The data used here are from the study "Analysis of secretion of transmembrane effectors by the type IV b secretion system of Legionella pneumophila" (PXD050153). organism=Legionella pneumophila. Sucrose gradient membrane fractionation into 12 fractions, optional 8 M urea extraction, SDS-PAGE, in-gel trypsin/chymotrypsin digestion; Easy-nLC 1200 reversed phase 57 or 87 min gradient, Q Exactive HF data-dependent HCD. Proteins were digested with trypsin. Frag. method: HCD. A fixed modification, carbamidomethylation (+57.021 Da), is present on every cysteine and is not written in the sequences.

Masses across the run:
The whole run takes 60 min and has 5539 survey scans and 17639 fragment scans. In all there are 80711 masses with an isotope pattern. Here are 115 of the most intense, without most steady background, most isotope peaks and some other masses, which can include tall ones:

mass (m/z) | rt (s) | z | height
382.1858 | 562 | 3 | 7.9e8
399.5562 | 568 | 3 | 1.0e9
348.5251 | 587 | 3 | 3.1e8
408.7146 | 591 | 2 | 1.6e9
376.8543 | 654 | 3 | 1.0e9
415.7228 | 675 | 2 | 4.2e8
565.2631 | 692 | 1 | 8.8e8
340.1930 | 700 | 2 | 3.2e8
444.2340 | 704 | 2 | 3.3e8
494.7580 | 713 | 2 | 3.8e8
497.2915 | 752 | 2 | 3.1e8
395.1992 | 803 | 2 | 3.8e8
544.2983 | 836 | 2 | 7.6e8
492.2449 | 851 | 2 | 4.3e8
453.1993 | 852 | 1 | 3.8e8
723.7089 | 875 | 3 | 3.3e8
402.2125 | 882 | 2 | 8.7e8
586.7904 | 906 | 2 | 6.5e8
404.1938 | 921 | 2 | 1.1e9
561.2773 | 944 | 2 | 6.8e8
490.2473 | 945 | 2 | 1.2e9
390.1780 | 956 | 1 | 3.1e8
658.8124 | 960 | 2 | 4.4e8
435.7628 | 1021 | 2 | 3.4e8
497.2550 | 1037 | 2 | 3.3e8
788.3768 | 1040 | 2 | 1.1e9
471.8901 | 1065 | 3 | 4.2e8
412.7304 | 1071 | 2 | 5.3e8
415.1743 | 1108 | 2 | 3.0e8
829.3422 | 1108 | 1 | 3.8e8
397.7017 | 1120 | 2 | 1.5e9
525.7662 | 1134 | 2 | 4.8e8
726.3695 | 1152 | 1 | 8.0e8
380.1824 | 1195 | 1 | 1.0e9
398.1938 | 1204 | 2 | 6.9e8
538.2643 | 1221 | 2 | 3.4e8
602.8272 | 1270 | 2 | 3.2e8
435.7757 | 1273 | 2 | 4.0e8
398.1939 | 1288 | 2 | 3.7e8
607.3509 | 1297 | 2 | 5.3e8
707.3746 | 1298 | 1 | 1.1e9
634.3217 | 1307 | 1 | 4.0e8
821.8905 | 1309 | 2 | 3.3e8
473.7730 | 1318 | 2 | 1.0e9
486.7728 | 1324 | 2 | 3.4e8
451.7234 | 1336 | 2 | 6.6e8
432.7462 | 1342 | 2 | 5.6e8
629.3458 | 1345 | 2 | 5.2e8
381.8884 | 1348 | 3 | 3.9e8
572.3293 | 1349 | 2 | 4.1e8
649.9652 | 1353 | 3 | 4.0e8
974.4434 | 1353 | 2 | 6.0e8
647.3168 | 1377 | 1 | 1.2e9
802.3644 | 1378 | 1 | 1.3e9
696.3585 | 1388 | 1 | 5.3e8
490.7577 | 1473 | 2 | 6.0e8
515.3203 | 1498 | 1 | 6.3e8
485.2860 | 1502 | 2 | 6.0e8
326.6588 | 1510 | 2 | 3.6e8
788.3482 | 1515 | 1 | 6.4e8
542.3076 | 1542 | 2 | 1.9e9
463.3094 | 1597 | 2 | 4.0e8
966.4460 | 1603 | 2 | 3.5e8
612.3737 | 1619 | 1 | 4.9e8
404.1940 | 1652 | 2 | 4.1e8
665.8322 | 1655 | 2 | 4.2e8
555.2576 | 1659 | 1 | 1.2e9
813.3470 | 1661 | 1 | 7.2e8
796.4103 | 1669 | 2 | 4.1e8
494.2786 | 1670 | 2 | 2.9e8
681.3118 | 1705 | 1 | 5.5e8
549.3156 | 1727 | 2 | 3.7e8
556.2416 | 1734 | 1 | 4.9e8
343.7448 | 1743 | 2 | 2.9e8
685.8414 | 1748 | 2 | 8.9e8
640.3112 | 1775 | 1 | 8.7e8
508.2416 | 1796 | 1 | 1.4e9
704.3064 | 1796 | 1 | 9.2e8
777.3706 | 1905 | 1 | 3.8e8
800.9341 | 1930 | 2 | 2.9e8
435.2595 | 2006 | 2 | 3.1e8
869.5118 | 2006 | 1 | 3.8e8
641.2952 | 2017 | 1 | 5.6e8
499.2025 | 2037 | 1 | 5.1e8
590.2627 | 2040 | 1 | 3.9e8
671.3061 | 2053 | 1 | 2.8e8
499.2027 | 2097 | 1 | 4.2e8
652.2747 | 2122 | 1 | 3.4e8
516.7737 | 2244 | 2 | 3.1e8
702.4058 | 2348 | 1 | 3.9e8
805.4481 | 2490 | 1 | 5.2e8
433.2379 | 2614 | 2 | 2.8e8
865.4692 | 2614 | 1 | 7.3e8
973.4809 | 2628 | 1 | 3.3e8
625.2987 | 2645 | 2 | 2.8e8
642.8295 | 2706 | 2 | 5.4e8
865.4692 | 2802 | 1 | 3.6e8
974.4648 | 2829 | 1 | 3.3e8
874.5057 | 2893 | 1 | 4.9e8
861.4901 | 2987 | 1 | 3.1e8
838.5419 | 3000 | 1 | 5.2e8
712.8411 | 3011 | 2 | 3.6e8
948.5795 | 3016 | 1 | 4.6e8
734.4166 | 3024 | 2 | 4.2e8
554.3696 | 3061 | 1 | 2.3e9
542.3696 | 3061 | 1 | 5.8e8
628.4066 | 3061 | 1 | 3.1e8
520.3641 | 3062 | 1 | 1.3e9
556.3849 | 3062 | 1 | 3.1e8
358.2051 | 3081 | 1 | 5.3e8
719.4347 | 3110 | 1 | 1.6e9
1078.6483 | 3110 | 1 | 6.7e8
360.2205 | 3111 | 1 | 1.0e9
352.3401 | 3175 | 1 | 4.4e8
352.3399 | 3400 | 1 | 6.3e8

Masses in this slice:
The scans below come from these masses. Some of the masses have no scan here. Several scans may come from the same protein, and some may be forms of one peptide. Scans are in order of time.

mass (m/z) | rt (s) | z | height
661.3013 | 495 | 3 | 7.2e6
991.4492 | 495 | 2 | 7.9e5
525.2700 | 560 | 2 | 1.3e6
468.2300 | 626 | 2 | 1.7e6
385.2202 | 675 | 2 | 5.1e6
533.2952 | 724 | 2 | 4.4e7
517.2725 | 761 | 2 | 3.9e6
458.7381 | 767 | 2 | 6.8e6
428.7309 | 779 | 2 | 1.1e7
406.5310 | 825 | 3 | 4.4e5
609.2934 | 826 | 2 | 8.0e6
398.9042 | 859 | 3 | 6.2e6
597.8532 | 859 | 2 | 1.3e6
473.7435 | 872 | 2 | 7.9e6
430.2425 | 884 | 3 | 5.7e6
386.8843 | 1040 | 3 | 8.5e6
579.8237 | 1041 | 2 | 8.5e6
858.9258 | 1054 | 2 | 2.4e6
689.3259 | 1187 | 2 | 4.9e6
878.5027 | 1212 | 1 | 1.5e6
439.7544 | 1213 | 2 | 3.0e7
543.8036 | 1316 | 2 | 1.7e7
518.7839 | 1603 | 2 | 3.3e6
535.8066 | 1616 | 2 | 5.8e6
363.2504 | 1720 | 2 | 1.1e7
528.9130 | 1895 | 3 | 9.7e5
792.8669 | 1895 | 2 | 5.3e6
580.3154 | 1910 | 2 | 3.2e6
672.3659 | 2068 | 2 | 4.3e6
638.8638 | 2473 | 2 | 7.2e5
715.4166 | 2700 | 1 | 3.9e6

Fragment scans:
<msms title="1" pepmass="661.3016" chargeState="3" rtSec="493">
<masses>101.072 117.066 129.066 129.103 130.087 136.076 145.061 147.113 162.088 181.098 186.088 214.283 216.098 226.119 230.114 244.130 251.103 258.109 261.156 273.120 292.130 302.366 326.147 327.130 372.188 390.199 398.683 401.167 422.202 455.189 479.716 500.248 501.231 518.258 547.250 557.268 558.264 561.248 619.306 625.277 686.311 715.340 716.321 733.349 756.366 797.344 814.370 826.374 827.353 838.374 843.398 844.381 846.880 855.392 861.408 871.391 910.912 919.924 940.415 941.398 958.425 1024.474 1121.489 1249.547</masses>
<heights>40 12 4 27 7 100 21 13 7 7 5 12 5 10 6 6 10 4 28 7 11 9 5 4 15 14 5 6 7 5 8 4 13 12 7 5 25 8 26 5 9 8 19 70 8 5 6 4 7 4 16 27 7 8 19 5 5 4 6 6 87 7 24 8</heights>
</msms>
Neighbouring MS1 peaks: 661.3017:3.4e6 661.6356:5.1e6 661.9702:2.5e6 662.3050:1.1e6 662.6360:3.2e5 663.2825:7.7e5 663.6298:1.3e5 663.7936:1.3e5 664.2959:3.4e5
Likeliest peptide: SGQERPTSDYQNTQENK
Certainty: very high
Peak identities:
* 136.08 = imm Y
* 958.43 = b9
* 733.35 = y6
* 101.07 = imm Q
* 261.16 = y2
* 129.10 = y1-H2O
* 844.38 = y7-NH3
* 619.31 = y5
* 558.26 = b5
* 1121.49 = b10
* 145.06 = b2
* 716.32 = y6-NH3
* 861.41 = y7
* 843.40 = b8
* 372.19 = y3-H2O
* 390.20 = y3
* 147.11 = y1
* 501.23 = y4-NH3
* 117.07 = a2
* 518.26 = y4
* 292.13 = internal-YQ
* 1249.55 = b11
* 855.39 = y14++
* 756.37 = b7
* 561.25 = b10++
* 479.72 = b9++
* 715.34 = y6-H2O
* 130.09 = y1-NH3
* 422.20 = b8++
* 273.12 = b3
* 1024.47 = y8
* 846.88 = y14-NH3++
* 940.42 = b9-H2O
* 941.40 = b9-NH3
* 244.13 = y2-NH3
* 401.17 = internal-PTSD
* 230.11 = internal-TQ
* 186.09 = internal-GQ
* 216.10 = internal-NT
* 625.28 = b11++
* 910.91 = y15-NH3++
* 500.25 = y4-H2O
* 826.37 = b8-NH3
* 258.11 = internal-QE

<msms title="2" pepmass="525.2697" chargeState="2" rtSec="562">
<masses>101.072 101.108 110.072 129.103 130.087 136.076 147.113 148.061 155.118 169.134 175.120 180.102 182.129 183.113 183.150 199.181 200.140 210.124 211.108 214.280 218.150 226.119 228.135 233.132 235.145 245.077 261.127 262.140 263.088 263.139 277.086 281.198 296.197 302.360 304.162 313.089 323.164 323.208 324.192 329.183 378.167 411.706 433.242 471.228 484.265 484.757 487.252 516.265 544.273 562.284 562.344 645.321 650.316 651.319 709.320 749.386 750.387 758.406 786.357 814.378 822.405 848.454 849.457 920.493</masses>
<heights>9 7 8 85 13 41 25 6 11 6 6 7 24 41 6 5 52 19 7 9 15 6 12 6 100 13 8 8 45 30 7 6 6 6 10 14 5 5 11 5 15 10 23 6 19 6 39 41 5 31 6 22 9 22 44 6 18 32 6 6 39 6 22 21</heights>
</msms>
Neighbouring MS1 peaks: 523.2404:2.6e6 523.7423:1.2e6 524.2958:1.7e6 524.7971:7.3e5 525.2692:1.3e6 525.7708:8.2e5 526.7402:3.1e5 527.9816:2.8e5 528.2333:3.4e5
Likeliest peptide: QVIM(ox)ESQAK
Certainty: very high
Peak identities:
* 129.10 = y1-H2O
* 200.14 = a2
* 709.32 = y6
* 516.27 = p-H2O++
* 822.41 = y7
* 758.41 = y7-CH4SO
* 562.28 = y5
* 147.11 = y1
* 433.24 = y4
* 645.32 = y6-CH4SO
* 210.12 = b2-H2O
* 218.15 = y2
* 130.09 = y1-NH3
* 228.14 = b2
* 324.19 = b3-NH3
* 411.71 = y7++
* 101.07 = a1
* 211.11 = b2-NH3
* 101.11 = imm K
* 814.38 = b7-H2O
* 471.23 = b4-NH3
* 544.27 = y5-H2O
* 323.21 = b3-H2O
* 329.18 = y3-NH3

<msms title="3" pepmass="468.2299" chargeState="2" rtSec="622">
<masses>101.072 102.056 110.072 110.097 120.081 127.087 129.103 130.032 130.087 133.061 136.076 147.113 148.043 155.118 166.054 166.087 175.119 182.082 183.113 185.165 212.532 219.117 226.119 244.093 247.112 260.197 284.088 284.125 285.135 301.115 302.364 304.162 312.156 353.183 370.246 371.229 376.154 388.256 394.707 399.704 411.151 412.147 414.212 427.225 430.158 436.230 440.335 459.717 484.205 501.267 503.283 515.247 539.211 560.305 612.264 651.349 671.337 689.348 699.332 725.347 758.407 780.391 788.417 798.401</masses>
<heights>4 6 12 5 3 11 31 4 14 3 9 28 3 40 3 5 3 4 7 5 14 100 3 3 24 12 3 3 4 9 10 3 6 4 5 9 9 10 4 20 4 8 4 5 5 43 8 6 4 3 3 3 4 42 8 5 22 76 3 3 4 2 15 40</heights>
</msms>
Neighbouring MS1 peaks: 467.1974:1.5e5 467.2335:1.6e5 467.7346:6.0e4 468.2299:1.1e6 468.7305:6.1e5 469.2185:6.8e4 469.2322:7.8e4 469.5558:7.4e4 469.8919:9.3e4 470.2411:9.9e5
Likeliest peptide: M(ox)VEGDQLK
Certainty: very high
Peak identities:
* 219.12 = a2
* 689.35 = y6
* 436.23 = p-CH4SO++
* 560.31 = y5
* 129.10 = y1-H2O
* 147.11 = y1
* 247.11 = b2
* 671.34 = y6-H2O
* 788.42 = y7
* 130.09 = y1-NH3
* 260.20 = y2
* 388.26 = y3
* 301.12 = internal-GDQ
* 371.23 = y3-NH3
* 376.15 = b3
* 612.26 = b6-CH4SO
* 183.11 = b2-CH4SO
* 102.06 = imm E
* 459.72 = p-NH3++
* 312.16 = b3-CH4SO
* 370.25 = y3-H2O
* 430.16 = internal-EGDQ
* 101.07 = imm Q
* 484.21 = b5-CH4SO
* 503.28 = y4
* 244.09 = internal-DQ
* 725.35 = b7-CH4SO

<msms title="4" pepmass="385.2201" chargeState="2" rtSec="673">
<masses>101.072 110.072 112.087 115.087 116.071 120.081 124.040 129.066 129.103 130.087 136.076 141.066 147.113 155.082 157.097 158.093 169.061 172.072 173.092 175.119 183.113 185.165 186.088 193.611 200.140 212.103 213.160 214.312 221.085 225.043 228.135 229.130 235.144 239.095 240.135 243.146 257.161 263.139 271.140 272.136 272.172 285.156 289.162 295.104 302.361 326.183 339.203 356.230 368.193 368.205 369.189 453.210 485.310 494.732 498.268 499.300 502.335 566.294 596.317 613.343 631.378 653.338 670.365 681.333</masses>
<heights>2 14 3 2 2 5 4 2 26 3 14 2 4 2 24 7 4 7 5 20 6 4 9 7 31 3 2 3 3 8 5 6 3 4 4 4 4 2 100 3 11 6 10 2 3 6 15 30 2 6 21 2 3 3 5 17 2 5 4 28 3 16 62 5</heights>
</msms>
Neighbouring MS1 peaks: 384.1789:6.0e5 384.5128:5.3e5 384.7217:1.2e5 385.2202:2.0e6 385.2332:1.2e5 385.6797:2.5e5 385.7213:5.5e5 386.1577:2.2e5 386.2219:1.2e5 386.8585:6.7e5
Likeliest peptide: VGNIPGGR
Certainty: very high
Peak identities:
* 271.14 = b3
* 670.37 = y7
* 200.14 = internal-NI-CO
* 613.34 = y6
* 129.10 = a2
* 157.10 = b2
* 369.19 = y4-NH3
* 175.12 = y1
* 499.30 = y5
* 653.34 = y7-NH3
* 289.16 = y3
* 158.09 = y1-NH3
* 193.61 = y4++
* 172.07 = internal-GN
* 368.21 = y4-H2O
* 285.16 = internal-GNI
* 228.14 = internal-NI
* 243.15 = a3
* 596.32 = y6-NH3
* 272.14 = y3-NH3
* 212.10 = internal-PGG
* 112.09 = imm R-NH3
* 155.08 = internal-PG

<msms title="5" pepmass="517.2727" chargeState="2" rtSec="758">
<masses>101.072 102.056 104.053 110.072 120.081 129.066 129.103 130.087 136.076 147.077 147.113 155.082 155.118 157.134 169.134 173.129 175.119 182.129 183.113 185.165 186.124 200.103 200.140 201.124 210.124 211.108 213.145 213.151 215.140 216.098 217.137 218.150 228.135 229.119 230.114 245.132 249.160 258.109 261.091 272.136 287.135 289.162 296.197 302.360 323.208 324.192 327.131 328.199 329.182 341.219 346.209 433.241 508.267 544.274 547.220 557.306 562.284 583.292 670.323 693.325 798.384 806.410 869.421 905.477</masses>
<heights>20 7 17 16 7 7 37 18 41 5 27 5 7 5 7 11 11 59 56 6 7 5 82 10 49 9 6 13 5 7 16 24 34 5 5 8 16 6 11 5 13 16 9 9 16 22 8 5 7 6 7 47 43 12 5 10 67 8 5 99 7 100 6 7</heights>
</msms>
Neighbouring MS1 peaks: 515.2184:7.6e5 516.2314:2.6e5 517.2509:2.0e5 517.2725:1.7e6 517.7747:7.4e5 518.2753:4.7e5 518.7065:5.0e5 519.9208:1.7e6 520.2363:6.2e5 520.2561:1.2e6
Compared with scan 2, the neutral mass is about 15.99 Da lighter. The peaks in common include scan 2's b2, y1, y2, y4 and y5. Moved by the same mass: scan 2's y6 to 693.33, y7 to 806.41.
Likeliest peptide: QVIMESQAK
Certainty: very high
Peak identities:
* 806.41 = y7
* 693.33 = y6
* 200.14 = a2
* 562.28 = y5
* 210.12 = b2-H2O
* 433.24 = y4
* 508.27 = p-H2O++
* 129.10 = y1-H2O
* 228.14 = b2
* 147.11 = y1
* 218.15 = y2
* 324.19 = b3-NH3
* 101.07 = a1
* 130.09 = y1-NH3
* 104.05 = imm M
* 323.21 = b3-H2O
* 217.14 = internal-IM-CO
* 287.14 = internal-SQA
* 544.27 = y5-H2O
* 261.09 = internal-ME
* 201.12 = y2-NH3
* 211.11 = b2-NH3
* 583.29 = b5-H2O
* 245.13 = internal-IM
* 905.48 = y8
* 798.38 = b7-H2O
* 216.10 = internal-SQ
* 329.18 = y3-NH3
* 346.21 = y3
* 102.06 = imm E
* 341.22 = b3
* 869.42 = b8-H2O
* 670.32 = b6-H2O
* 200.10 = internal-QA
* 328.20 = y3-H2O

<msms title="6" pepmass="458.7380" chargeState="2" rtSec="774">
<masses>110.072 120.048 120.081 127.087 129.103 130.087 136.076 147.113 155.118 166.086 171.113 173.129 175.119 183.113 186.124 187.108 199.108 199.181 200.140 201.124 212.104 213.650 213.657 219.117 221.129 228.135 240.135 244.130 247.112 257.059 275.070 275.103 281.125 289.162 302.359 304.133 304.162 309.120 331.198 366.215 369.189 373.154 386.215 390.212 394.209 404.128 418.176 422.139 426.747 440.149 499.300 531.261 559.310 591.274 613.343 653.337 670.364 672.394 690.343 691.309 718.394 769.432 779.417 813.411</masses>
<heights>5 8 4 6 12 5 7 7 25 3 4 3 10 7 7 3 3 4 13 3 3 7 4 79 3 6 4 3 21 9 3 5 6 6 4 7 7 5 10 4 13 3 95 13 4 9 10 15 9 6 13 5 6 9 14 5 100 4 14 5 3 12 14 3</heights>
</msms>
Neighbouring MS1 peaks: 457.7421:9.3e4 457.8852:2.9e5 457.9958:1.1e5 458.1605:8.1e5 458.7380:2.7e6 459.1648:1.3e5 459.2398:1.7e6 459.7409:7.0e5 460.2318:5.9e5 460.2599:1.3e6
Relative to scan 4, this peptide measures about 147.04 Da heavier. Shared peaks include scan 4's y1, y3, y5, y6 and y7. Moved by the same mass: scan 4's b2 to 304.13 (b3 here), b3 to 418.18 (b4 here).
Likeliest peptide: M(ox)VGNIPGGR
Certainty: very high
Peak identities:
* 670.36 = y7
* 386.22 = y4
* 219.12 = a2
* 247.11 = b2
* 613.34 = y6
* 200.14 = internal-NI-CO
* 369.19 = y4-NH3
* 499.30 = y5
* 769.43 = y8
* 418.18 = b4
* 175.12 = y1
* 120.05 = a1
* 183.11 = b2-CH4SO
* 304.13 = b3
* 228.14 = internal-NI
* 289.16 = y3
* 531.26 = b5
* 653.34 = y7-NH3
* 240.14 = b3-CH4SO
* 212.10 = internal-PGG

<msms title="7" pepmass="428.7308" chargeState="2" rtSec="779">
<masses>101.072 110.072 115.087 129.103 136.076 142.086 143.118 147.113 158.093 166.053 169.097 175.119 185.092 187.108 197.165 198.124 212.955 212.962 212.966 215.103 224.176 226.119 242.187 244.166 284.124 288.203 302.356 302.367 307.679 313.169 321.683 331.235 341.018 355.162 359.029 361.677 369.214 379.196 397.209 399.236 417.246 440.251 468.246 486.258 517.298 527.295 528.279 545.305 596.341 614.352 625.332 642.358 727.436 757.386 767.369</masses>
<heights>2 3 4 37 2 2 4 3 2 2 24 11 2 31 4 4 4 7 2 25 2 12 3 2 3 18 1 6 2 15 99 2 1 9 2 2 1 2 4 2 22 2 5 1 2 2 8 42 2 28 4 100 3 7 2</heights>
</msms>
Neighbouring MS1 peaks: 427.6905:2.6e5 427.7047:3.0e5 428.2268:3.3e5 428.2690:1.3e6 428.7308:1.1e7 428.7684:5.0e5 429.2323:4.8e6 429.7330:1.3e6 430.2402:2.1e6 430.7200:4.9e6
Likeliest peptide: VDPQEIR
Certainty: very high
Peak identities:
* 642.36 = y5
* 321.68 = y5++
* 545.31 = y4
* 187.11 = a2
* 215.10 = b2
* 417.25 = y3
* 288.20 = y2
* 313.17 = y5-NH3++
* 226.12 = internal-PQ
* 175.12 = y1
* 355.16 = internal-PQE
* 528.28 = y4-NH3
* 757.39 = y6
* 468.25 = internal-PQEI
* 625.33 = y5-NH3
* 198.12 = internal-PQ-CO
* 379.20 = y6++
* 527.30 = y4-H2O
* 101.07 = imm Q
* 399.24 = y3-H2O
* 158.09 = y1-NH3
Another precursor seems to contribute: KLPGELAK (2+), giving y1 147.11, b2 242.19, y3 331.24, y5 517.30, y6 614.35, y7 727.44

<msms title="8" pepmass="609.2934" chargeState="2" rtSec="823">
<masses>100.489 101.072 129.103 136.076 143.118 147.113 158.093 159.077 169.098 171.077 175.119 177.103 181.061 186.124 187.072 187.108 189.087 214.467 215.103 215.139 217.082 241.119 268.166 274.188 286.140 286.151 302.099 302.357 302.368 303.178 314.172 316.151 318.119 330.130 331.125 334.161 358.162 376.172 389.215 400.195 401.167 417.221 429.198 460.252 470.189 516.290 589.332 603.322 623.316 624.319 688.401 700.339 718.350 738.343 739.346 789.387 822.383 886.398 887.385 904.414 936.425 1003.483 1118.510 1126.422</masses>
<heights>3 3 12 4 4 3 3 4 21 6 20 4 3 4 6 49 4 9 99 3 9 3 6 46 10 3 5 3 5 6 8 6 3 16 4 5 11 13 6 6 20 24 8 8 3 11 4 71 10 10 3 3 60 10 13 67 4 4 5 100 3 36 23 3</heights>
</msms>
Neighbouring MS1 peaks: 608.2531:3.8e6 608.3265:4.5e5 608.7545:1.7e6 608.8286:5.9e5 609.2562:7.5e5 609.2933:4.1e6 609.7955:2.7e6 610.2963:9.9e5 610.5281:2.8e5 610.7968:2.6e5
Likeliest peptide: VDVDADSVNQR
Certainty: very high
Peak identities:
* 904.41 = y8
* 215.10 = b2
* 603.32 = y5
* 789.39 = y7
* 718.35 = y6
* 187.11 = a2
* 1003.48 = y9
* 417.22 = y3
* 1118.51 = y10
* 401.17 = internal-DVDA
* 175.12 = y1
* 330.13 = internal-DVD
* 516.29 = y4
* 286.14 = internal-VDA
* 314.17 = b3
* 429.20 = b4
* 303.18 = y2
* 400.20 = y3-NH3
* 187.07 = internal-DA
* 302.10 = internal-DAD
* 887.39 = y8-NH3
* 159.08 = internal-DA-CO
* 886.40 = y8-H2O
* 101.07 = imm Q
* 700.34 = y6-H2O
* 158.09 = y1-NH3
* 286.15 = y2-NH3
Another precursor seems to contribute: TDNM(ox)DYADVR (2+), giving b2 217.08, y2 274.19, b3 331.13, y3 389.22, y4 460.25, y5 623.32, y6 738.34

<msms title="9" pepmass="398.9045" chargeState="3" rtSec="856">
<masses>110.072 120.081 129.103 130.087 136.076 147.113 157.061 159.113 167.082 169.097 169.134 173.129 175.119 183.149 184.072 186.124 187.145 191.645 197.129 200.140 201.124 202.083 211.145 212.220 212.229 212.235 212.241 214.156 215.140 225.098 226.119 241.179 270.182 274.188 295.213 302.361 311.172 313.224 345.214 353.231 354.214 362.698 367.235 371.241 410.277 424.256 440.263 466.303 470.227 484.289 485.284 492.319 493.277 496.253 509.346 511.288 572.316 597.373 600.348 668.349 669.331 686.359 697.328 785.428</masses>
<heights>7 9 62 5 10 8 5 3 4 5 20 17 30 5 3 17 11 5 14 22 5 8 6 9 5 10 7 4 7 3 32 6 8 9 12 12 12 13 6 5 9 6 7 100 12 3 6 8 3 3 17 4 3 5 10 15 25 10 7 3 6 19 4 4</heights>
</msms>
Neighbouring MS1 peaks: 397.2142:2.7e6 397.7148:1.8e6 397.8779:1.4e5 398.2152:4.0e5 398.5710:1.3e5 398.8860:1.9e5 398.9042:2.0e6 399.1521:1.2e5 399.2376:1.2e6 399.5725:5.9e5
Likeliest peptide: AKLPVNSNPVR
Certainty: very high
Peak identities:
* 371.24 = y3
* 175.12 = y1
* 572.32 = y5
* 200.14 = b2
* 686.36 = y6
* 186.12 = y3++
* 485.28 = y4
* 197.13 = b4-NH3++
* 313.22 = b3
* 410.28 = b4
* 311.17 = internal-PVN
* 295.21 = b3-H2O
* 509.35 = b5
* 274.19 = y2
* 354.21 = y3-NH3
* 202.08 = internal-NS
* 669.33 = y6-NH3
* 211.15 = internal-LP
* 353.23 = y3-H2O
* 183.15 = internal-LP-CO
* 785.43 = y7
* 492.32 = b5-NH3
* 424.26 = internal-LPVN
* 668.35 = y6-H2O
* 184.07 = internal-NS-H2O

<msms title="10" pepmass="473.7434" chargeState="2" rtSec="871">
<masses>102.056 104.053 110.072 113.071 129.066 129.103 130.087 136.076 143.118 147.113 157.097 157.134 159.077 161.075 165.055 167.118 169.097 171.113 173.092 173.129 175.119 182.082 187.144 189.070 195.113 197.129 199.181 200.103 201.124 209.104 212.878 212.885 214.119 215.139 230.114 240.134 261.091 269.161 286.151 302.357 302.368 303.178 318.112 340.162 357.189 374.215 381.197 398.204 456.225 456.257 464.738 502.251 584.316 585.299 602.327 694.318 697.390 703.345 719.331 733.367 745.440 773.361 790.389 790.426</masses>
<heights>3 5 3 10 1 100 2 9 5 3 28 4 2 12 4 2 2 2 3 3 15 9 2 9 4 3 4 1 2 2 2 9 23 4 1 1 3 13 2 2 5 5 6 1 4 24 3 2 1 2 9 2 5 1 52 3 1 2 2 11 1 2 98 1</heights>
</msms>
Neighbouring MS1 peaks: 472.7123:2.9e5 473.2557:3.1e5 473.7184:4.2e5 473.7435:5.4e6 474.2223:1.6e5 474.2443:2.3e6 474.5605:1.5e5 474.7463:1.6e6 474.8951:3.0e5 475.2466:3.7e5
Likeliest peptide: GVGMEVAQR
Certainty: very high
Peak identities:
* 129.10 = a2
* 790.39 = y7
* 602.33 = y5
* 157.10 = b2
* 374.22 = y3
* 214.12 = b3
* 175.12 = y1
* 161.08 = internal-GM-CO
* 733.37 = y6
* 189.07 = internal-GM
* 464.74 = p-H2O++
* 318.11 = internal-GME
* 303.18 = y2
* 143.12 = internal-VA-CO
* 584.32 = y5-H2O
* 104.05 = imm M
* 357.19 = y3-NH3
* 261.09 = internal-ME
* 102.06 = imm E
* 286.15 = y2-NH3
* 171.11 = internal-VA
* 773.36 = y7-NH3
* 456.26 = y4-NH3
* 585.30 = y5-NH3
* 200.10 = internal-AQ

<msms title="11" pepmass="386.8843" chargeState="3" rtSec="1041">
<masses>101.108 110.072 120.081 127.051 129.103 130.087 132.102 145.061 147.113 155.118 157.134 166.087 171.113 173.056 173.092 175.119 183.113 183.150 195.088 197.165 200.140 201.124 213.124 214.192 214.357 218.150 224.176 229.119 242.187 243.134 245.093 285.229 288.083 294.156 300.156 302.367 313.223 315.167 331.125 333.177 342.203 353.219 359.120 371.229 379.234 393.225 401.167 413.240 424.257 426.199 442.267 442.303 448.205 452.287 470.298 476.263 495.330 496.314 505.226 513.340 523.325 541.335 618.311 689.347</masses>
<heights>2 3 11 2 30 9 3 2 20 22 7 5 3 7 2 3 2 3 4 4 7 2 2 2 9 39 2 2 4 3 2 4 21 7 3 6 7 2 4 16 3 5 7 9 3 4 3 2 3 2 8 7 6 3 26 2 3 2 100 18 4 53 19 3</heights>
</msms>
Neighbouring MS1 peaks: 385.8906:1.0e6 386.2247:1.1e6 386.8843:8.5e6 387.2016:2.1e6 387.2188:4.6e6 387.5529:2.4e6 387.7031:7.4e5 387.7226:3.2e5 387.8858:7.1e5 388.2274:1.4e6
Likeliest peptide: KLEVAIGDDAK
Certainty: very high
Peak identities:
* 505.23 = y5
* 541.34 = b5
* 218.15 = y2
* 129.10 = y1-H2O
* 470.30 = b4
* 288.08 = internal-GDD
* 147.11 = y1
* 618.31 = y6
* 513.34 = a5
* 333.18 = y3
* 371.23 = b3
* 130.09 = y1-NH3
* 200.14 = y2-H2O
* 359.12 = internal-GDDA
* 442.30 = a4
* 173.06 = internal-GD
* 448.21 = y4
* 353.22 = b3-H2O
* 242.19 = b2
* 523.33 = b5-H2O
* 171.11 = internal-VA
* 243.13 = internal-LE
* 300.16 = internal-EVA
* 342.20 = internal-LEV
* 689.35 = y7
* 452.29 = b4-H2O
* 401.17 = internal-IGDD
* 101.11 = a1
* 229.12 = internal-EV
* 224.18 = b2-H2O
* 315.17 = y3-H2O
* 413.24 = internal-LEVA
* 145.06 = internal-GD-CO
* 201.12 = y2-NH3
* 214.19 = a2

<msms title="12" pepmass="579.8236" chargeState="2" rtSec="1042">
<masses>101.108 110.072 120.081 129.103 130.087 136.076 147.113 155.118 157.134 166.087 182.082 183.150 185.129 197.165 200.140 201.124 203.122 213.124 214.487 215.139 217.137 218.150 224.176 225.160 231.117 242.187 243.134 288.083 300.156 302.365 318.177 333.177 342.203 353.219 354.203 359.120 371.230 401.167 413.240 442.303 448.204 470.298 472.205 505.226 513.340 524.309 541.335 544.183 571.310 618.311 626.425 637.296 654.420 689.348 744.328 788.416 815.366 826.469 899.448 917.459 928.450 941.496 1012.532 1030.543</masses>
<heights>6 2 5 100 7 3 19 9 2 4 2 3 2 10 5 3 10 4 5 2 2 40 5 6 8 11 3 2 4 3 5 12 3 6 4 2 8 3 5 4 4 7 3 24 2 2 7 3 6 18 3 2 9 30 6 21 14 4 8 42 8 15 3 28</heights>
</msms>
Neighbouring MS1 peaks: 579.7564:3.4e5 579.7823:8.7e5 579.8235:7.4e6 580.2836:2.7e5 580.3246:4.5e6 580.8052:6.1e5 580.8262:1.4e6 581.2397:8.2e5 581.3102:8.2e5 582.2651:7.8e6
The same neutral mass as scan 11, at another charge and at about the same time. Recurring here: scan 11's b5, y1, y2, y3, y4, y5, y6 and y7.
Likeliest peptide: KLEVAIGDDAK
Certainty: very high
Peak identities:
* 129.10 = y1-H2O
* 917.46 = y9
* 218.15 = y2
* 689.35 = y7
* 1030.54 = y10
* 505.23 = y5
* 788.42 = y8
* 147.11 = y1
* 618.31 = y6
* 941.50 = b9
* 333.18 = y3
* 242.19 = b2
* 654.42 = b6
* 371.23 = b3
* 899.45 = y9-H2O
* 130.09 = y1-NH3
* 470.30 = b4
* 541.34 = b5
* 225.16 = b2-NH3
* 353.22 = b3-H2O
* 571.31 = p-NH3++
* 101.11 = a1
* 224.18 = b2-H2O
* 200.14 = y2-H2O
* 413.24 = internal-LEVA
* 354.20 = b3-NH3
* 442.30 = a4
* 826.47 = b8
* 300.16 = internal-EVA
* 448.20 = y4
* 243.13 = internal-LE
* 1012.53 = b10
* 201.12 = y2-NH3
* 401.17 = internal-IGDD
* 342.20 = internal-LEV
* 626.43 = a6
* 524.31 = b5-NH3
* 185.13 = internal-AI
* 359.12 = internal-GDDA
* 513.34 = a5
* 157.13 = internal-AI-CO
* 215.14 = internal-LE-CO
* 288.08 = internal-GDD

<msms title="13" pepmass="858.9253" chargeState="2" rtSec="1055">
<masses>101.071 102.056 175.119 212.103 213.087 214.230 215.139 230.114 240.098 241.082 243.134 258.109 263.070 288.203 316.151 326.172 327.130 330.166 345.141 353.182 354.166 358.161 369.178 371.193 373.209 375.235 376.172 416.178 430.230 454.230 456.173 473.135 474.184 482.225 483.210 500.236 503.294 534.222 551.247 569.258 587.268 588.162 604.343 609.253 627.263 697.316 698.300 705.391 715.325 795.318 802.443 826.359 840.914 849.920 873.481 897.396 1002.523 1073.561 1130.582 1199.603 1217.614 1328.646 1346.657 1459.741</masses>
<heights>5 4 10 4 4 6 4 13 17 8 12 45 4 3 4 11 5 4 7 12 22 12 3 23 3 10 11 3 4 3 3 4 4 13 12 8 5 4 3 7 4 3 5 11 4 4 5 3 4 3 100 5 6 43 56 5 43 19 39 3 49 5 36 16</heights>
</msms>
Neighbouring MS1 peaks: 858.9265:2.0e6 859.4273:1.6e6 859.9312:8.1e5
Likeliest peptide: QEIESGAEAPTTQSIR
Certainty: very high
Peak identities:
* 802.44 = y7
* 873.48 = y8
* 1217.61 = y12
* 258.11 = b2
* 1002.52 = y9
* 849.92 = p-H2O++
* 1130.58 = y11
* 1346.66 = y13
* 371.19 = b3
* 354.17 = b3-NH3
* 1073.56 = y10
* 240.10 = b2-H2O
* 1459.74 = y14
* 482.23 = b4-H2O
* 230.11 = a2
* 353.18 = b3-H2O
* 243.13 = internal-EI
* 483.21 = b4-NH3
* 375.24 = y3
* 175.12 = y1
* 241.08 = b2-NH3
* 500.24 = b4
* 569.26 = b5-H2O
* 345.14 = internal-ESGA
* 503.29 = y4
* 101.07 = a1
* 1328.65 = y13-H2O
* 897.40 = b9-H2O
* 604.34 = y5
* 826.36 = b8-H2O
* 698.30 = b7-NH3
* 697.32 = b7-H2O
* 587.27 = b5
* 330.17 = internal-IES
* 715.33 = b7
* 102.06 = imm E
* 430.23 = internal-TQSI
* 627.26 = b6-NH3
* 215.14 = internal-EI-CO
* 288.20 = y2
* 1199.60 = y12-H2O
* 705.39 = y6
* 369.18 = internal-AEAP

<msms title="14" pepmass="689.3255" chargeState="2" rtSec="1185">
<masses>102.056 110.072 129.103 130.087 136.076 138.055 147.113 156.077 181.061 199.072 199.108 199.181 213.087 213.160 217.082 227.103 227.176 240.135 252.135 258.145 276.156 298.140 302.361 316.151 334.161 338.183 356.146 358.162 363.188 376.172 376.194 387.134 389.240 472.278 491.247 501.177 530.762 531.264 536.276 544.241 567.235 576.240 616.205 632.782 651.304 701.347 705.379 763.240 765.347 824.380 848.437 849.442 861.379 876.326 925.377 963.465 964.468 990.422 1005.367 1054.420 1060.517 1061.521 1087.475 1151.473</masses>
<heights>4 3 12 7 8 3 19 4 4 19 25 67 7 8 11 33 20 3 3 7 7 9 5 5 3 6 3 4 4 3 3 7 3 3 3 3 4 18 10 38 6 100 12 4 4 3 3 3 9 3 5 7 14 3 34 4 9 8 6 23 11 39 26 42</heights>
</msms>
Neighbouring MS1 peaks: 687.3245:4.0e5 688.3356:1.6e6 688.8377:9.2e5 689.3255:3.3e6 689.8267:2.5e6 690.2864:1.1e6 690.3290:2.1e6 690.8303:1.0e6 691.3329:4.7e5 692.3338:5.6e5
Likeliest peptide: LLPECNDM(ox)LEK
Certainty: very high
Peak identities:
* 576.24 = y9++
* 199.18 = a2
* 1151.47 = y9
* 544.24 = y9-CH4SO++
* 925.38 = y7
* 227.10 = internal-PE
* 1087.48 = y9-CH4SO
* 199.11 = internal-PE-CO
* 1054.42 = y8
* 227.18 = b2
* 147.11 = y1
* 861.38 = y7-CH4SO
* 129.10 = y1-H2O
* 616.21 = internal-PECND
* 536.28 = y4
* 765.35 = y6
* 990.42 = y8-CH4SO
* 130.09 = y1-NH3
* 276.16 = y2
* 387.13 = internal-PEC
* 258.15 = y2-H2O
* 567.24 = y9-H2O++
* 102.06 = imm E
* 632.78 = y10++
* 651.30 = y5
* 389.24 = y3
* 472.28 = y4-CH4SO
* 501.18 = internal-PECN
* 763.24 = internal-PECNDM(ox)
* 701.35 = y6-CH4SO

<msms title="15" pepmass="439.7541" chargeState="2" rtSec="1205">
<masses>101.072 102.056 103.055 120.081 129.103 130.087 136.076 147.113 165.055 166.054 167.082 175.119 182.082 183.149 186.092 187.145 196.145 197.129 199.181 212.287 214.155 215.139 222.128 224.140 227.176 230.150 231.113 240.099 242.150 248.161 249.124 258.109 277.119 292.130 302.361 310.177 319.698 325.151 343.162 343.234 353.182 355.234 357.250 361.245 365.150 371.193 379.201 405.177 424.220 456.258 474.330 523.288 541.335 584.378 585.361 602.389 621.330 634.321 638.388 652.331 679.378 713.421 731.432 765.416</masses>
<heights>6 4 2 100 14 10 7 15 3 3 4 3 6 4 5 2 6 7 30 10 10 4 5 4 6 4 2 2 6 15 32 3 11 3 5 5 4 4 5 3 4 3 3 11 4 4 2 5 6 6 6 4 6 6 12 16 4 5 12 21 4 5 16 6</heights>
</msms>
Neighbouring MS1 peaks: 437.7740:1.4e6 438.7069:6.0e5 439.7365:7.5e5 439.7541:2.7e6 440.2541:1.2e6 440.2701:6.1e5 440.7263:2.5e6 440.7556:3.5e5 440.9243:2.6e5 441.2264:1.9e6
Likeliest peptide: FEQILTK
Certainty: very high
Peak identities:
* 120.08 = imm F
* 249.12 = a2
* 199.18 = internal-IL-CO
* 731.43 = y6
* 602.39 = y5
* 147.11 = y1
* 248.16 = y2
* 129.10 = y1-H2O
* 585.36 = y5-NH3
* 361.25 = y3
* 277.12 = b2
* 214.16 = internal-QI-CO
* 130.09 = y1-NH3
* 197.13 = internal-LT-H2O
* 101.07 = imm Q
* 227.18 = internal-IL
* 584.38 = y5-H2O
* 474.33 = y4
* 242.15 = internal-QI
* 713.42 = y6-H2O
* 405.18 = b3
* 102.06 = imm E
* 215.14 = internal-LT
* 371.19 = internal-EQI
* 353.18 = internal-EQI-H2O
* 230.15 = y2-H2O
* 258.11 = internal-EQ
* 343.23 = y3-H2O
* 355.23 = internal-QIL
* 240.10 = internal-EQ-H2O
* 187.15 = internal-LT-CO

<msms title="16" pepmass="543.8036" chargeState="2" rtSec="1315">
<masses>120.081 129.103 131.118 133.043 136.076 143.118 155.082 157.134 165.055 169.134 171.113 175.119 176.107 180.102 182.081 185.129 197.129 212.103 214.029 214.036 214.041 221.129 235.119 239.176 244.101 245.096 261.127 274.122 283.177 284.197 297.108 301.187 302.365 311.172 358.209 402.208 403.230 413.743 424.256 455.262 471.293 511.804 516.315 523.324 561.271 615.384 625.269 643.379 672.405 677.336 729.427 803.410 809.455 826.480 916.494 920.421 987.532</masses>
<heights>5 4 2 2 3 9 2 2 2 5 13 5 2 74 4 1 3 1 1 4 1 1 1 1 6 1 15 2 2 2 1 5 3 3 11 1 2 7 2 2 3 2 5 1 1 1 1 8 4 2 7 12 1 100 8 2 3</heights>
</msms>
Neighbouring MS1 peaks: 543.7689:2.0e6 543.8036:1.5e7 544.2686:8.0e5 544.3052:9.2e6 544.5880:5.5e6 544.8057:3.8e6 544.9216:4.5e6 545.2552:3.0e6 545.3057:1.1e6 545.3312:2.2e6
Likeliest peptide: IM(ox)PGGVLVER
Certainty: very high
Peak identities:
* 826.48 = y8
* 261.13 = b2
* 729.43 = y7
* 413.74 = y8++
* 175.12 = y1
* 516.32 = y4
* 672.41 = y6
* 197.13 = b2-CH4SO
* 311.17 = internal-PGGV
* 511.80 = p-CH4SO++
* 424.26 = internal-PGGVL
* 403.23 = y3
* 615.38 = y5
* 523.32 = internal-PGGVLV
* 809.46 = y8-NH3
* 212.10 = internal-PGG

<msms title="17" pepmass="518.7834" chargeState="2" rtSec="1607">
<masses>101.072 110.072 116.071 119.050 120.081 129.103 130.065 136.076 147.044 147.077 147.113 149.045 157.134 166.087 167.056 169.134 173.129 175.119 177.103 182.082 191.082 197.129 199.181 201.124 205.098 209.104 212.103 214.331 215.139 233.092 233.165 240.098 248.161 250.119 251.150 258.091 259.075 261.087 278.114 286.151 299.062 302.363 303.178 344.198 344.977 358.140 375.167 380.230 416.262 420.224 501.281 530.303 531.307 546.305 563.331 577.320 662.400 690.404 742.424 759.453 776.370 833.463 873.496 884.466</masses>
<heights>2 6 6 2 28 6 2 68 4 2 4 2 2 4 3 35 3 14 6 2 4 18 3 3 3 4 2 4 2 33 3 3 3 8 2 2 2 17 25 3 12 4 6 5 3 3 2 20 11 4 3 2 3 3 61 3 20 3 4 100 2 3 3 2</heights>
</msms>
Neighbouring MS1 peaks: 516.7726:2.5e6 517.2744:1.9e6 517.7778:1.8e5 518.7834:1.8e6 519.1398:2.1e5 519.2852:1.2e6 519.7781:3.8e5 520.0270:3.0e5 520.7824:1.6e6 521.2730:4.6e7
Likeliest peptide: YNPVFLQR
Certainty: very high
Peak identities:
* 759.45 = y6
* 136.08 = imm Y
* 563.33 = y4
* 169.13 = internal-PV-CO
* 120.08 = imm F
* 278.11 = b2
* 662.40 = y5
* 380.23 = y6++
* 197.13 = internal-PV
* 261.09 = b2-NH3
* 175.12 = y1
* 416.26 = y3
* 250.12 = a2
* 303.18 = y2
* 344.20 = internal-PVF
* 742.42 = y6-NH3
* 358.14 = b3-NH3
* 286.15 = y2-NH3
* 873.50 = y7
* 546.31 = y4-NH3
* 212.10 = internal-NP
* 101.07 = imm Q
* 375.17 = b3

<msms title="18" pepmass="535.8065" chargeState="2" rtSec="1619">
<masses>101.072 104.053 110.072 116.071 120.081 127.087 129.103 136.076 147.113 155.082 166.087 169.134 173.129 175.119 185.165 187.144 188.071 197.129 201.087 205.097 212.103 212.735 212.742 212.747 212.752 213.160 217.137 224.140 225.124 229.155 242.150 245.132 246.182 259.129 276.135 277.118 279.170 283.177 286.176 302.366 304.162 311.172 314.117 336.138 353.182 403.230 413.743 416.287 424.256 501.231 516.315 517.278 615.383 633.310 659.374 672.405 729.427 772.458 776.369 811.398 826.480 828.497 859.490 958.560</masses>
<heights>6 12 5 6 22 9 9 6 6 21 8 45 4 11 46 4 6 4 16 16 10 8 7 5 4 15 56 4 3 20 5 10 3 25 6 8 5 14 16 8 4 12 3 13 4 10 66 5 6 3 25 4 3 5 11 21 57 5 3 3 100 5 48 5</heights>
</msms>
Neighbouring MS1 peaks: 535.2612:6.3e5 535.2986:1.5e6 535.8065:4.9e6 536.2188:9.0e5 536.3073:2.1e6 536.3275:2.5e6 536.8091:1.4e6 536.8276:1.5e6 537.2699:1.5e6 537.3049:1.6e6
Relative to scan 16, this peptide measures about 15.99 Da lighter. Recurring here: scan 16's y1, y3, y4, y5, y6, y7, y8 and y8++. Shifted by that mass: that scan's b2 to 245.13.
Likeliest peptide: IMPGGVLVER
Certainty: very high
Peak identities:
* 826.48 = y8
* 413.74 = y8++
* 729.43 = y7
* 217.14 = a2
* 185.17 = internal-VL-CO
* 516.32 = y4
* 155.08 = internal-PG
* 672.41 = y6
* 213.16 = internal-VL
* 311.17 = internal-PGGV
* 104.05 = imm M
* 175.12 = y1
* 245.13 = b2
* 403.23 = y3
* 212.10 = internal-PGG
* 127.09 = internal-PG-CO
* 424.26 = internal-PGGVL
* 304.16 = y2
* 615.38 = y5

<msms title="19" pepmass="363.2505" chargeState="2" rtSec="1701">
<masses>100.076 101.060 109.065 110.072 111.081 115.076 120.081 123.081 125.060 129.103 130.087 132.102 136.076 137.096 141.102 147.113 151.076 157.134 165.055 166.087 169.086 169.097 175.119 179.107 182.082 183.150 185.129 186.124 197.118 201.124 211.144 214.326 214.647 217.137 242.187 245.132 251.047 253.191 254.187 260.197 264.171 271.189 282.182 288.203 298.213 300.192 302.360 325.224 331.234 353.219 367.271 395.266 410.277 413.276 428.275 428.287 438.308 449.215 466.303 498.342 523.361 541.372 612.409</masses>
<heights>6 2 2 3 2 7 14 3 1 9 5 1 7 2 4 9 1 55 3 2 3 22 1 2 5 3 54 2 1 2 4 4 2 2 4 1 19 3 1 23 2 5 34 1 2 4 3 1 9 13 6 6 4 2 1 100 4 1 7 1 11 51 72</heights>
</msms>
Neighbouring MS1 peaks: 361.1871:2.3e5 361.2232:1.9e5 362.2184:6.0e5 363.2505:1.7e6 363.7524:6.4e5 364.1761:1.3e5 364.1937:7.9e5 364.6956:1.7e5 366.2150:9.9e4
Likeliest peptide: IAPAILK
Certainty: very high
Peak identities:
* 612.41 = y6
* 157.13 = a2
* 185.13 = b2
* 541.37 = y5
* 282.18 = b3
* 260.20 = y2
* 169.10 = internal-AP
* 353.22 = b4
* 147.11 = y1
* 129.10 = y1-H2O
* 466.30 = b5
* 395.27 = internal-PAIL
* 271.19 = y5++
* 130.09 = y1-NH3
* 242.19 = y2-H2O
* 141.10 = internal-AP-CO
* 438.31 = a5
* 298.21 = internal-AIL
* 264.17 = b3-H2O
* 254.19 = a3
* 325.22 = a4

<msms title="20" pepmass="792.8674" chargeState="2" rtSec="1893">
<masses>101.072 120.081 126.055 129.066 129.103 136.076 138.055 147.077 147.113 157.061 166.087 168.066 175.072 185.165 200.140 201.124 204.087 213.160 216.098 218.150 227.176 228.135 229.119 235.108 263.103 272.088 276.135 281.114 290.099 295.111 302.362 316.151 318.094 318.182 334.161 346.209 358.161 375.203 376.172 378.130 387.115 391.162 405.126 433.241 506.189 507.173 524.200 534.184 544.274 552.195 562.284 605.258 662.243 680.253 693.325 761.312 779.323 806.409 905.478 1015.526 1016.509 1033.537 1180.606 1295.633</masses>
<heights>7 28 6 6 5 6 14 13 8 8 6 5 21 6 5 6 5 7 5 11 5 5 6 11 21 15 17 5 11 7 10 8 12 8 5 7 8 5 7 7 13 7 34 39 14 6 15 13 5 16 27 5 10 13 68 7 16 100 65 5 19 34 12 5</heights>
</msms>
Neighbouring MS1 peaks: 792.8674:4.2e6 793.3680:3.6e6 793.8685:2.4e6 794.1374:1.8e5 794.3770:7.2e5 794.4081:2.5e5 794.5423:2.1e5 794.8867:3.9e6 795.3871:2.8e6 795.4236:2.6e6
Against scan 5, the neutral mass is about 551.19 Da heavier. The peaks in common include scan 5's y1, y2, y3, y4, y5, y6, y7 and y8. Shifted by that mass: scan 5's b2 to 779.32 (b7 here).
Likeliest peptide: SSDDFQVIMESQAK
Certainty: very high
Peak identities:
* 806.41 = y7
* 693.33 = y6
* 905.48 = y8
* 433.24 = y4
* 405.13 = b4
* 1033.54 = y9
* 120.08 = imm F
* 562.28 = y5
* 263.10 = internal-DF
* 175.07 = b2
* 1016.51 = y9-NH3
* 276.14 = internal-FQ
* 552.20 = b5
* 779.32 = b7
* 272.09 = b3-H2O
* 524.20 = a5
* 506.19 = internal-DDFQ
* 680.25 = b6
* 387.12 = b4-H2O
* 147.08 = a2
* 534.18 = b5-H2O
* 1180.61 = y10
* 318.09 = internal-SDD
* 218.15 = y2
* 235.11 = internal-DF-CO
* 290.10 = b3
* 662.24 = b6-H2O
* 157.06 = b2-H2O
* 147.11 = y1
* 346.21 = y3
* 391.16 = internal-DFQ
* 378.13 = internal-DDF
* 761.31 = b7-H2O
* 213.16 = internal-VI
* 101.07 = imm Q
* 201.12 = y2-NH3
* 185.17 = internal-VI-CO
* 1015.53 = y9-H2O
* 200.14 = y2-H2O
* 216.10 = internal-SQ
* 1295.63 = y11
* 544.27 = y5-H2O
* 228.14 = internal-QV
* 129.10 = y1-H2O
* 375.20 = internal-FQV

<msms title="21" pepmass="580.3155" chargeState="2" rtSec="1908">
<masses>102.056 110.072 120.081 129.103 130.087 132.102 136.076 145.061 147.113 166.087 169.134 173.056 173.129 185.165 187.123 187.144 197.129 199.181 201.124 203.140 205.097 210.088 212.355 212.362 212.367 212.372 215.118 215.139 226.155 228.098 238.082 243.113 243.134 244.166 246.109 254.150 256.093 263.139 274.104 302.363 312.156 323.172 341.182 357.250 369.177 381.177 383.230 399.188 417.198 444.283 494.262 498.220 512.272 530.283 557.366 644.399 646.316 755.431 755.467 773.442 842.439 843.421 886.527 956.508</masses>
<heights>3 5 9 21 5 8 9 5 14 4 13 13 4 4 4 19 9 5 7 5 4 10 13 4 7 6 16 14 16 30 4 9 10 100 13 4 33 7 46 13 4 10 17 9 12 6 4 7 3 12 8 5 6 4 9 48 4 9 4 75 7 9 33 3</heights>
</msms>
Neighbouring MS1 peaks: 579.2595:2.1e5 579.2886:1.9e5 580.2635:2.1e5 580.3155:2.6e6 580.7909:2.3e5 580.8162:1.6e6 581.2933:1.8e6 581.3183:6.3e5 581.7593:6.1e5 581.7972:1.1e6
Likeliest peptide: DGTLESLSLPK
Certainty: very high
Peak identities:
* 244.17 = y2
* 773.44 = y7
* 644.40 = y6
* 274.10 = b3
* 886.53 = y8
* 256.09 = b3-H2O
* 129.10 = y1-H2O
* 187.14 = internal-TL-CO
* 226.16 = y2-H2O
* 215.14 = internal-TL
* 147.11 = y1
* 246.11 = a3
* 173.06 = b2
* 369.18 = b4-H2O
* 444.28 = y4
* 243.13 = internal-LE
* 755.43 = y7-H2O
* 557.37 = y5
* 197.13 = internal-TL-H2O
* 357.25 = y3
* 201.12 = internal-SL
* 145.06 = a2
* 130.09 = y1-NH3
* 498.22 = b5-H2O
* 173.13 = internal-SL-CO
* 417.20 = internal-ESLS
* 102.06 = imm E

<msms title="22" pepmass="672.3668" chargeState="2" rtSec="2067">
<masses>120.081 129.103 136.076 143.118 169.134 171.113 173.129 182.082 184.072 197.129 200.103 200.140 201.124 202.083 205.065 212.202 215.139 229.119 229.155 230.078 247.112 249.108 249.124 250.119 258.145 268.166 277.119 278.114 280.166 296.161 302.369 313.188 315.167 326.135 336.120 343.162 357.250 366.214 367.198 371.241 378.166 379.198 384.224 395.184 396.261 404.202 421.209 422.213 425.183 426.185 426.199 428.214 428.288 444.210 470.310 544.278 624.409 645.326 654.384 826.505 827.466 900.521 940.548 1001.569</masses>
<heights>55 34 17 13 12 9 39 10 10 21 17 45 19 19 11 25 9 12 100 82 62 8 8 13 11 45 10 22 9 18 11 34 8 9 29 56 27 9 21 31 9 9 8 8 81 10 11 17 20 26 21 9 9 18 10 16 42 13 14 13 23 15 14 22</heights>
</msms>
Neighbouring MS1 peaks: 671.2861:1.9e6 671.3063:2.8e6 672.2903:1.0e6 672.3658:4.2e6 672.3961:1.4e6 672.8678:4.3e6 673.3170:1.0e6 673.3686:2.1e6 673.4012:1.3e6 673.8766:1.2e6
Likeliest peptide: NDLTFEPVAKPL
Certainty: very high
Peak identities:
* 229.16 = y2
* 230.08 = b2
* 396.26 = internal-PVAK
* 343.16 = b3
* 120.08 = imm F
* 268.17 = internal-PVA
* 624.41 = y6
* 357.25 = y3
* 1001.57 = y9
* 426.20 = b4-H2O
* 202.08 = a2
* 444.21 = b4
* 900.52 = y8
* 428.29 = y4
* 326.14 = b3-NH3
* 378.17 = internal-TFE
* 315.17 = a3

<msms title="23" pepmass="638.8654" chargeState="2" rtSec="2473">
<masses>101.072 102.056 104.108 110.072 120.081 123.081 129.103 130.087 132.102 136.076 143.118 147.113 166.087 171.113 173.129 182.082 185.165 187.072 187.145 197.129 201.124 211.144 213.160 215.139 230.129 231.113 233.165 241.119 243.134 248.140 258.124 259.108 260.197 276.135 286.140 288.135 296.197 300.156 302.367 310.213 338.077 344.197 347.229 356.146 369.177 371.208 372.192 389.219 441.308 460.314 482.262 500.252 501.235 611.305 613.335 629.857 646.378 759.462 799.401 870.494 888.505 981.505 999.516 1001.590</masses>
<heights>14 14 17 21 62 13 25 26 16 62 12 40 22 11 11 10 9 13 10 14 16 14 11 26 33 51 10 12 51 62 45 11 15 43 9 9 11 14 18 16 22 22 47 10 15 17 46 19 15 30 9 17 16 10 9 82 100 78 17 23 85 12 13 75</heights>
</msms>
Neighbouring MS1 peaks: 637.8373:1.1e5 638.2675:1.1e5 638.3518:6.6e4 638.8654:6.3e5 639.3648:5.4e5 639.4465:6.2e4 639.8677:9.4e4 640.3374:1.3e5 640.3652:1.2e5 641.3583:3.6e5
Likeliest peptide: QFIELGEISIK
Certainty: very high
Peak identities:
* 646.38 = y6
* 888.51 = y8
* 629.86 = p-H2O++
* 759.46 = y7
* 1001.59 = y9
* 120.08 = imm F
* 248.14 = a2
* 243.13 = internal-IE
* 347.23 = y3
* 372.19 = b3-NH3
* 258.12 = b2-H2O
* 276.14 = b2
* 147.11 = y1
* 460.31 = y4
* 215.14 = internal-IE-CO
* 130.09 = y1-NH3
* 129.10 = y1-H2O
* 870.49 = y8-H2O
* 389.22 = b3
* 799.40 = b7-H2O
* 371.21 = b3-H2O
* 500.25 = b4-H2O
* 501.24 = b4-NH3
* 201.12 = internal-IS
* 260.20 = y2
* 102.06 = imm E
* 300.16 = internal-ELG
* 101.07 = a1
* 999.52 = b9-H2O
* 187.07 = internal-GE
* 143.12 = internal-LG-CO
* 173.13 = internal-IS-CO
* 171.11 = internal-LG
* 259.11 = b2-NH3
* 613.34 = b5-H2O

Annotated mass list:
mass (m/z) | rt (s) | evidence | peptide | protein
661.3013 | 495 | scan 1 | SGQERPTSDYQNTQENK | dotY
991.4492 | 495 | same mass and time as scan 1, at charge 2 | SGQERPTSDYQNTQENK | dotY
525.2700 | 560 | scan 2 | QVIM(ox)ESQAK | rpsN
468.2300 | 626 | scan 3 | M(ox)VEGDQLK | dotY
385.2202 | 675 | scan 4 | VGNIPGGR | rpsN
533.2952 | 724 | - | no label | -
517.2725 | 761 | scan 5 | QVIMESQAK | rpsN
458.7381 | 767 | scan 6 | M(ox)VGNIPGGR | rpsN
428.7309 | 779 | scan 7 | VDPQEIR | dotY
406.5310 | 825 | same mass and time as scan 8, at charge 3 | VDVDADSVNQR | ladC
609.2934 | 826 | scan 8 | VDVDADSVNQR | ladC
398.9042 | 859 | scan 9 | AKLPVNSNPVR | rpsN
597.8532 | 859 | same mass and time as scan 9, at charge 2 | AKLPVNSNPVR | rpsN
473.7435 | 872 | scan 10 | GVGMEVAQR | dotY
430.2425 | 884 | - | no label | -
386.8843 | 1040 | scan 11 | KLEVAIGDDAK | dotY
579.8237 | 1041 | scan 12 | KLEVAIGDDAK | dotY
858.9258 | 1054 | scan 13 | QEIESGAEAPTTQSIR | dotY
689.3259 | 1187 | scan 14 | LLPECNDM(ox)LEK | dotY
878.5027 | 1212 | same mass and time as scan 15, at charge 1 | FEQILTK | dotY
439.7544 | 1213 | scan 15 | FEQILTK | dotY
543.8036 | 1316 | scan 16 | IM(ox)PGGVLVER | lspC
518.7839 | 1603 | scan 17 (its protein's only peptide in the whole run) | YNPVFLQR | Decaprenyl-phosphate phosphoribosyltransferase (A0AAN5KP20) (rests on one peptide)
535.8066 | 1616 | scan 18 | IMPGGVLVER | lspC
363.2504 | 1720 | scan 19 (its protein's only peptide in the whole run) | IAPAILK | Cation efflux system HelB (A0A129CXB3) (rests on one peptide)
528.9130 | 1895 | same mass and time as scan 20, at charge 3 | SSDDFQVIMESQAK | rpsN
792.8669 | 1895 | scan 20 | SSDDFQVIMESQAK | rpsN
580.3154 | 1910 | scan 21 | DGTLESLSLPK | lspC
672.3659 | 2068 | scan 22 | NDLTFEPVAKPL | lspC
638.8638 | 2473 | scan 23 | QFIELGEISIK | ladC
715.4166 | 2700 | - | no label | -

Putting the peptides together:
- Scans 1, 3, 7, 10, 11, 12, 13, 14 and 15: 8 peptides of Type 4 apparatus protein DotY (dotY, Q5ZYR7). These scans cover residues 33-39, 42-52, 72-88, 104-114, 125-132, 166-172, 190-198 and 215-230 of its 230 residues.
- Scans 2, 4, 5, 6, 9 and 20: 5 peptides of Small ribosomal subunit protein uS14 (rpsN, Q5ZYN0). These scans cover residues 33-46, 48-58 and 88-96 of its 100 residues.
- Scans 8 and 23: 2 peptides of Adenylate cyclase (ladC, Q8RNM6). These scans cover residues 180-190 and 462-472 of its 483 residues.
- Scans 16, 18, 21 and 22: 3 peptides of General secretion pathway protein C (lspC, A0A130PW51). These scans cover residues 134-166 of its 169 residues.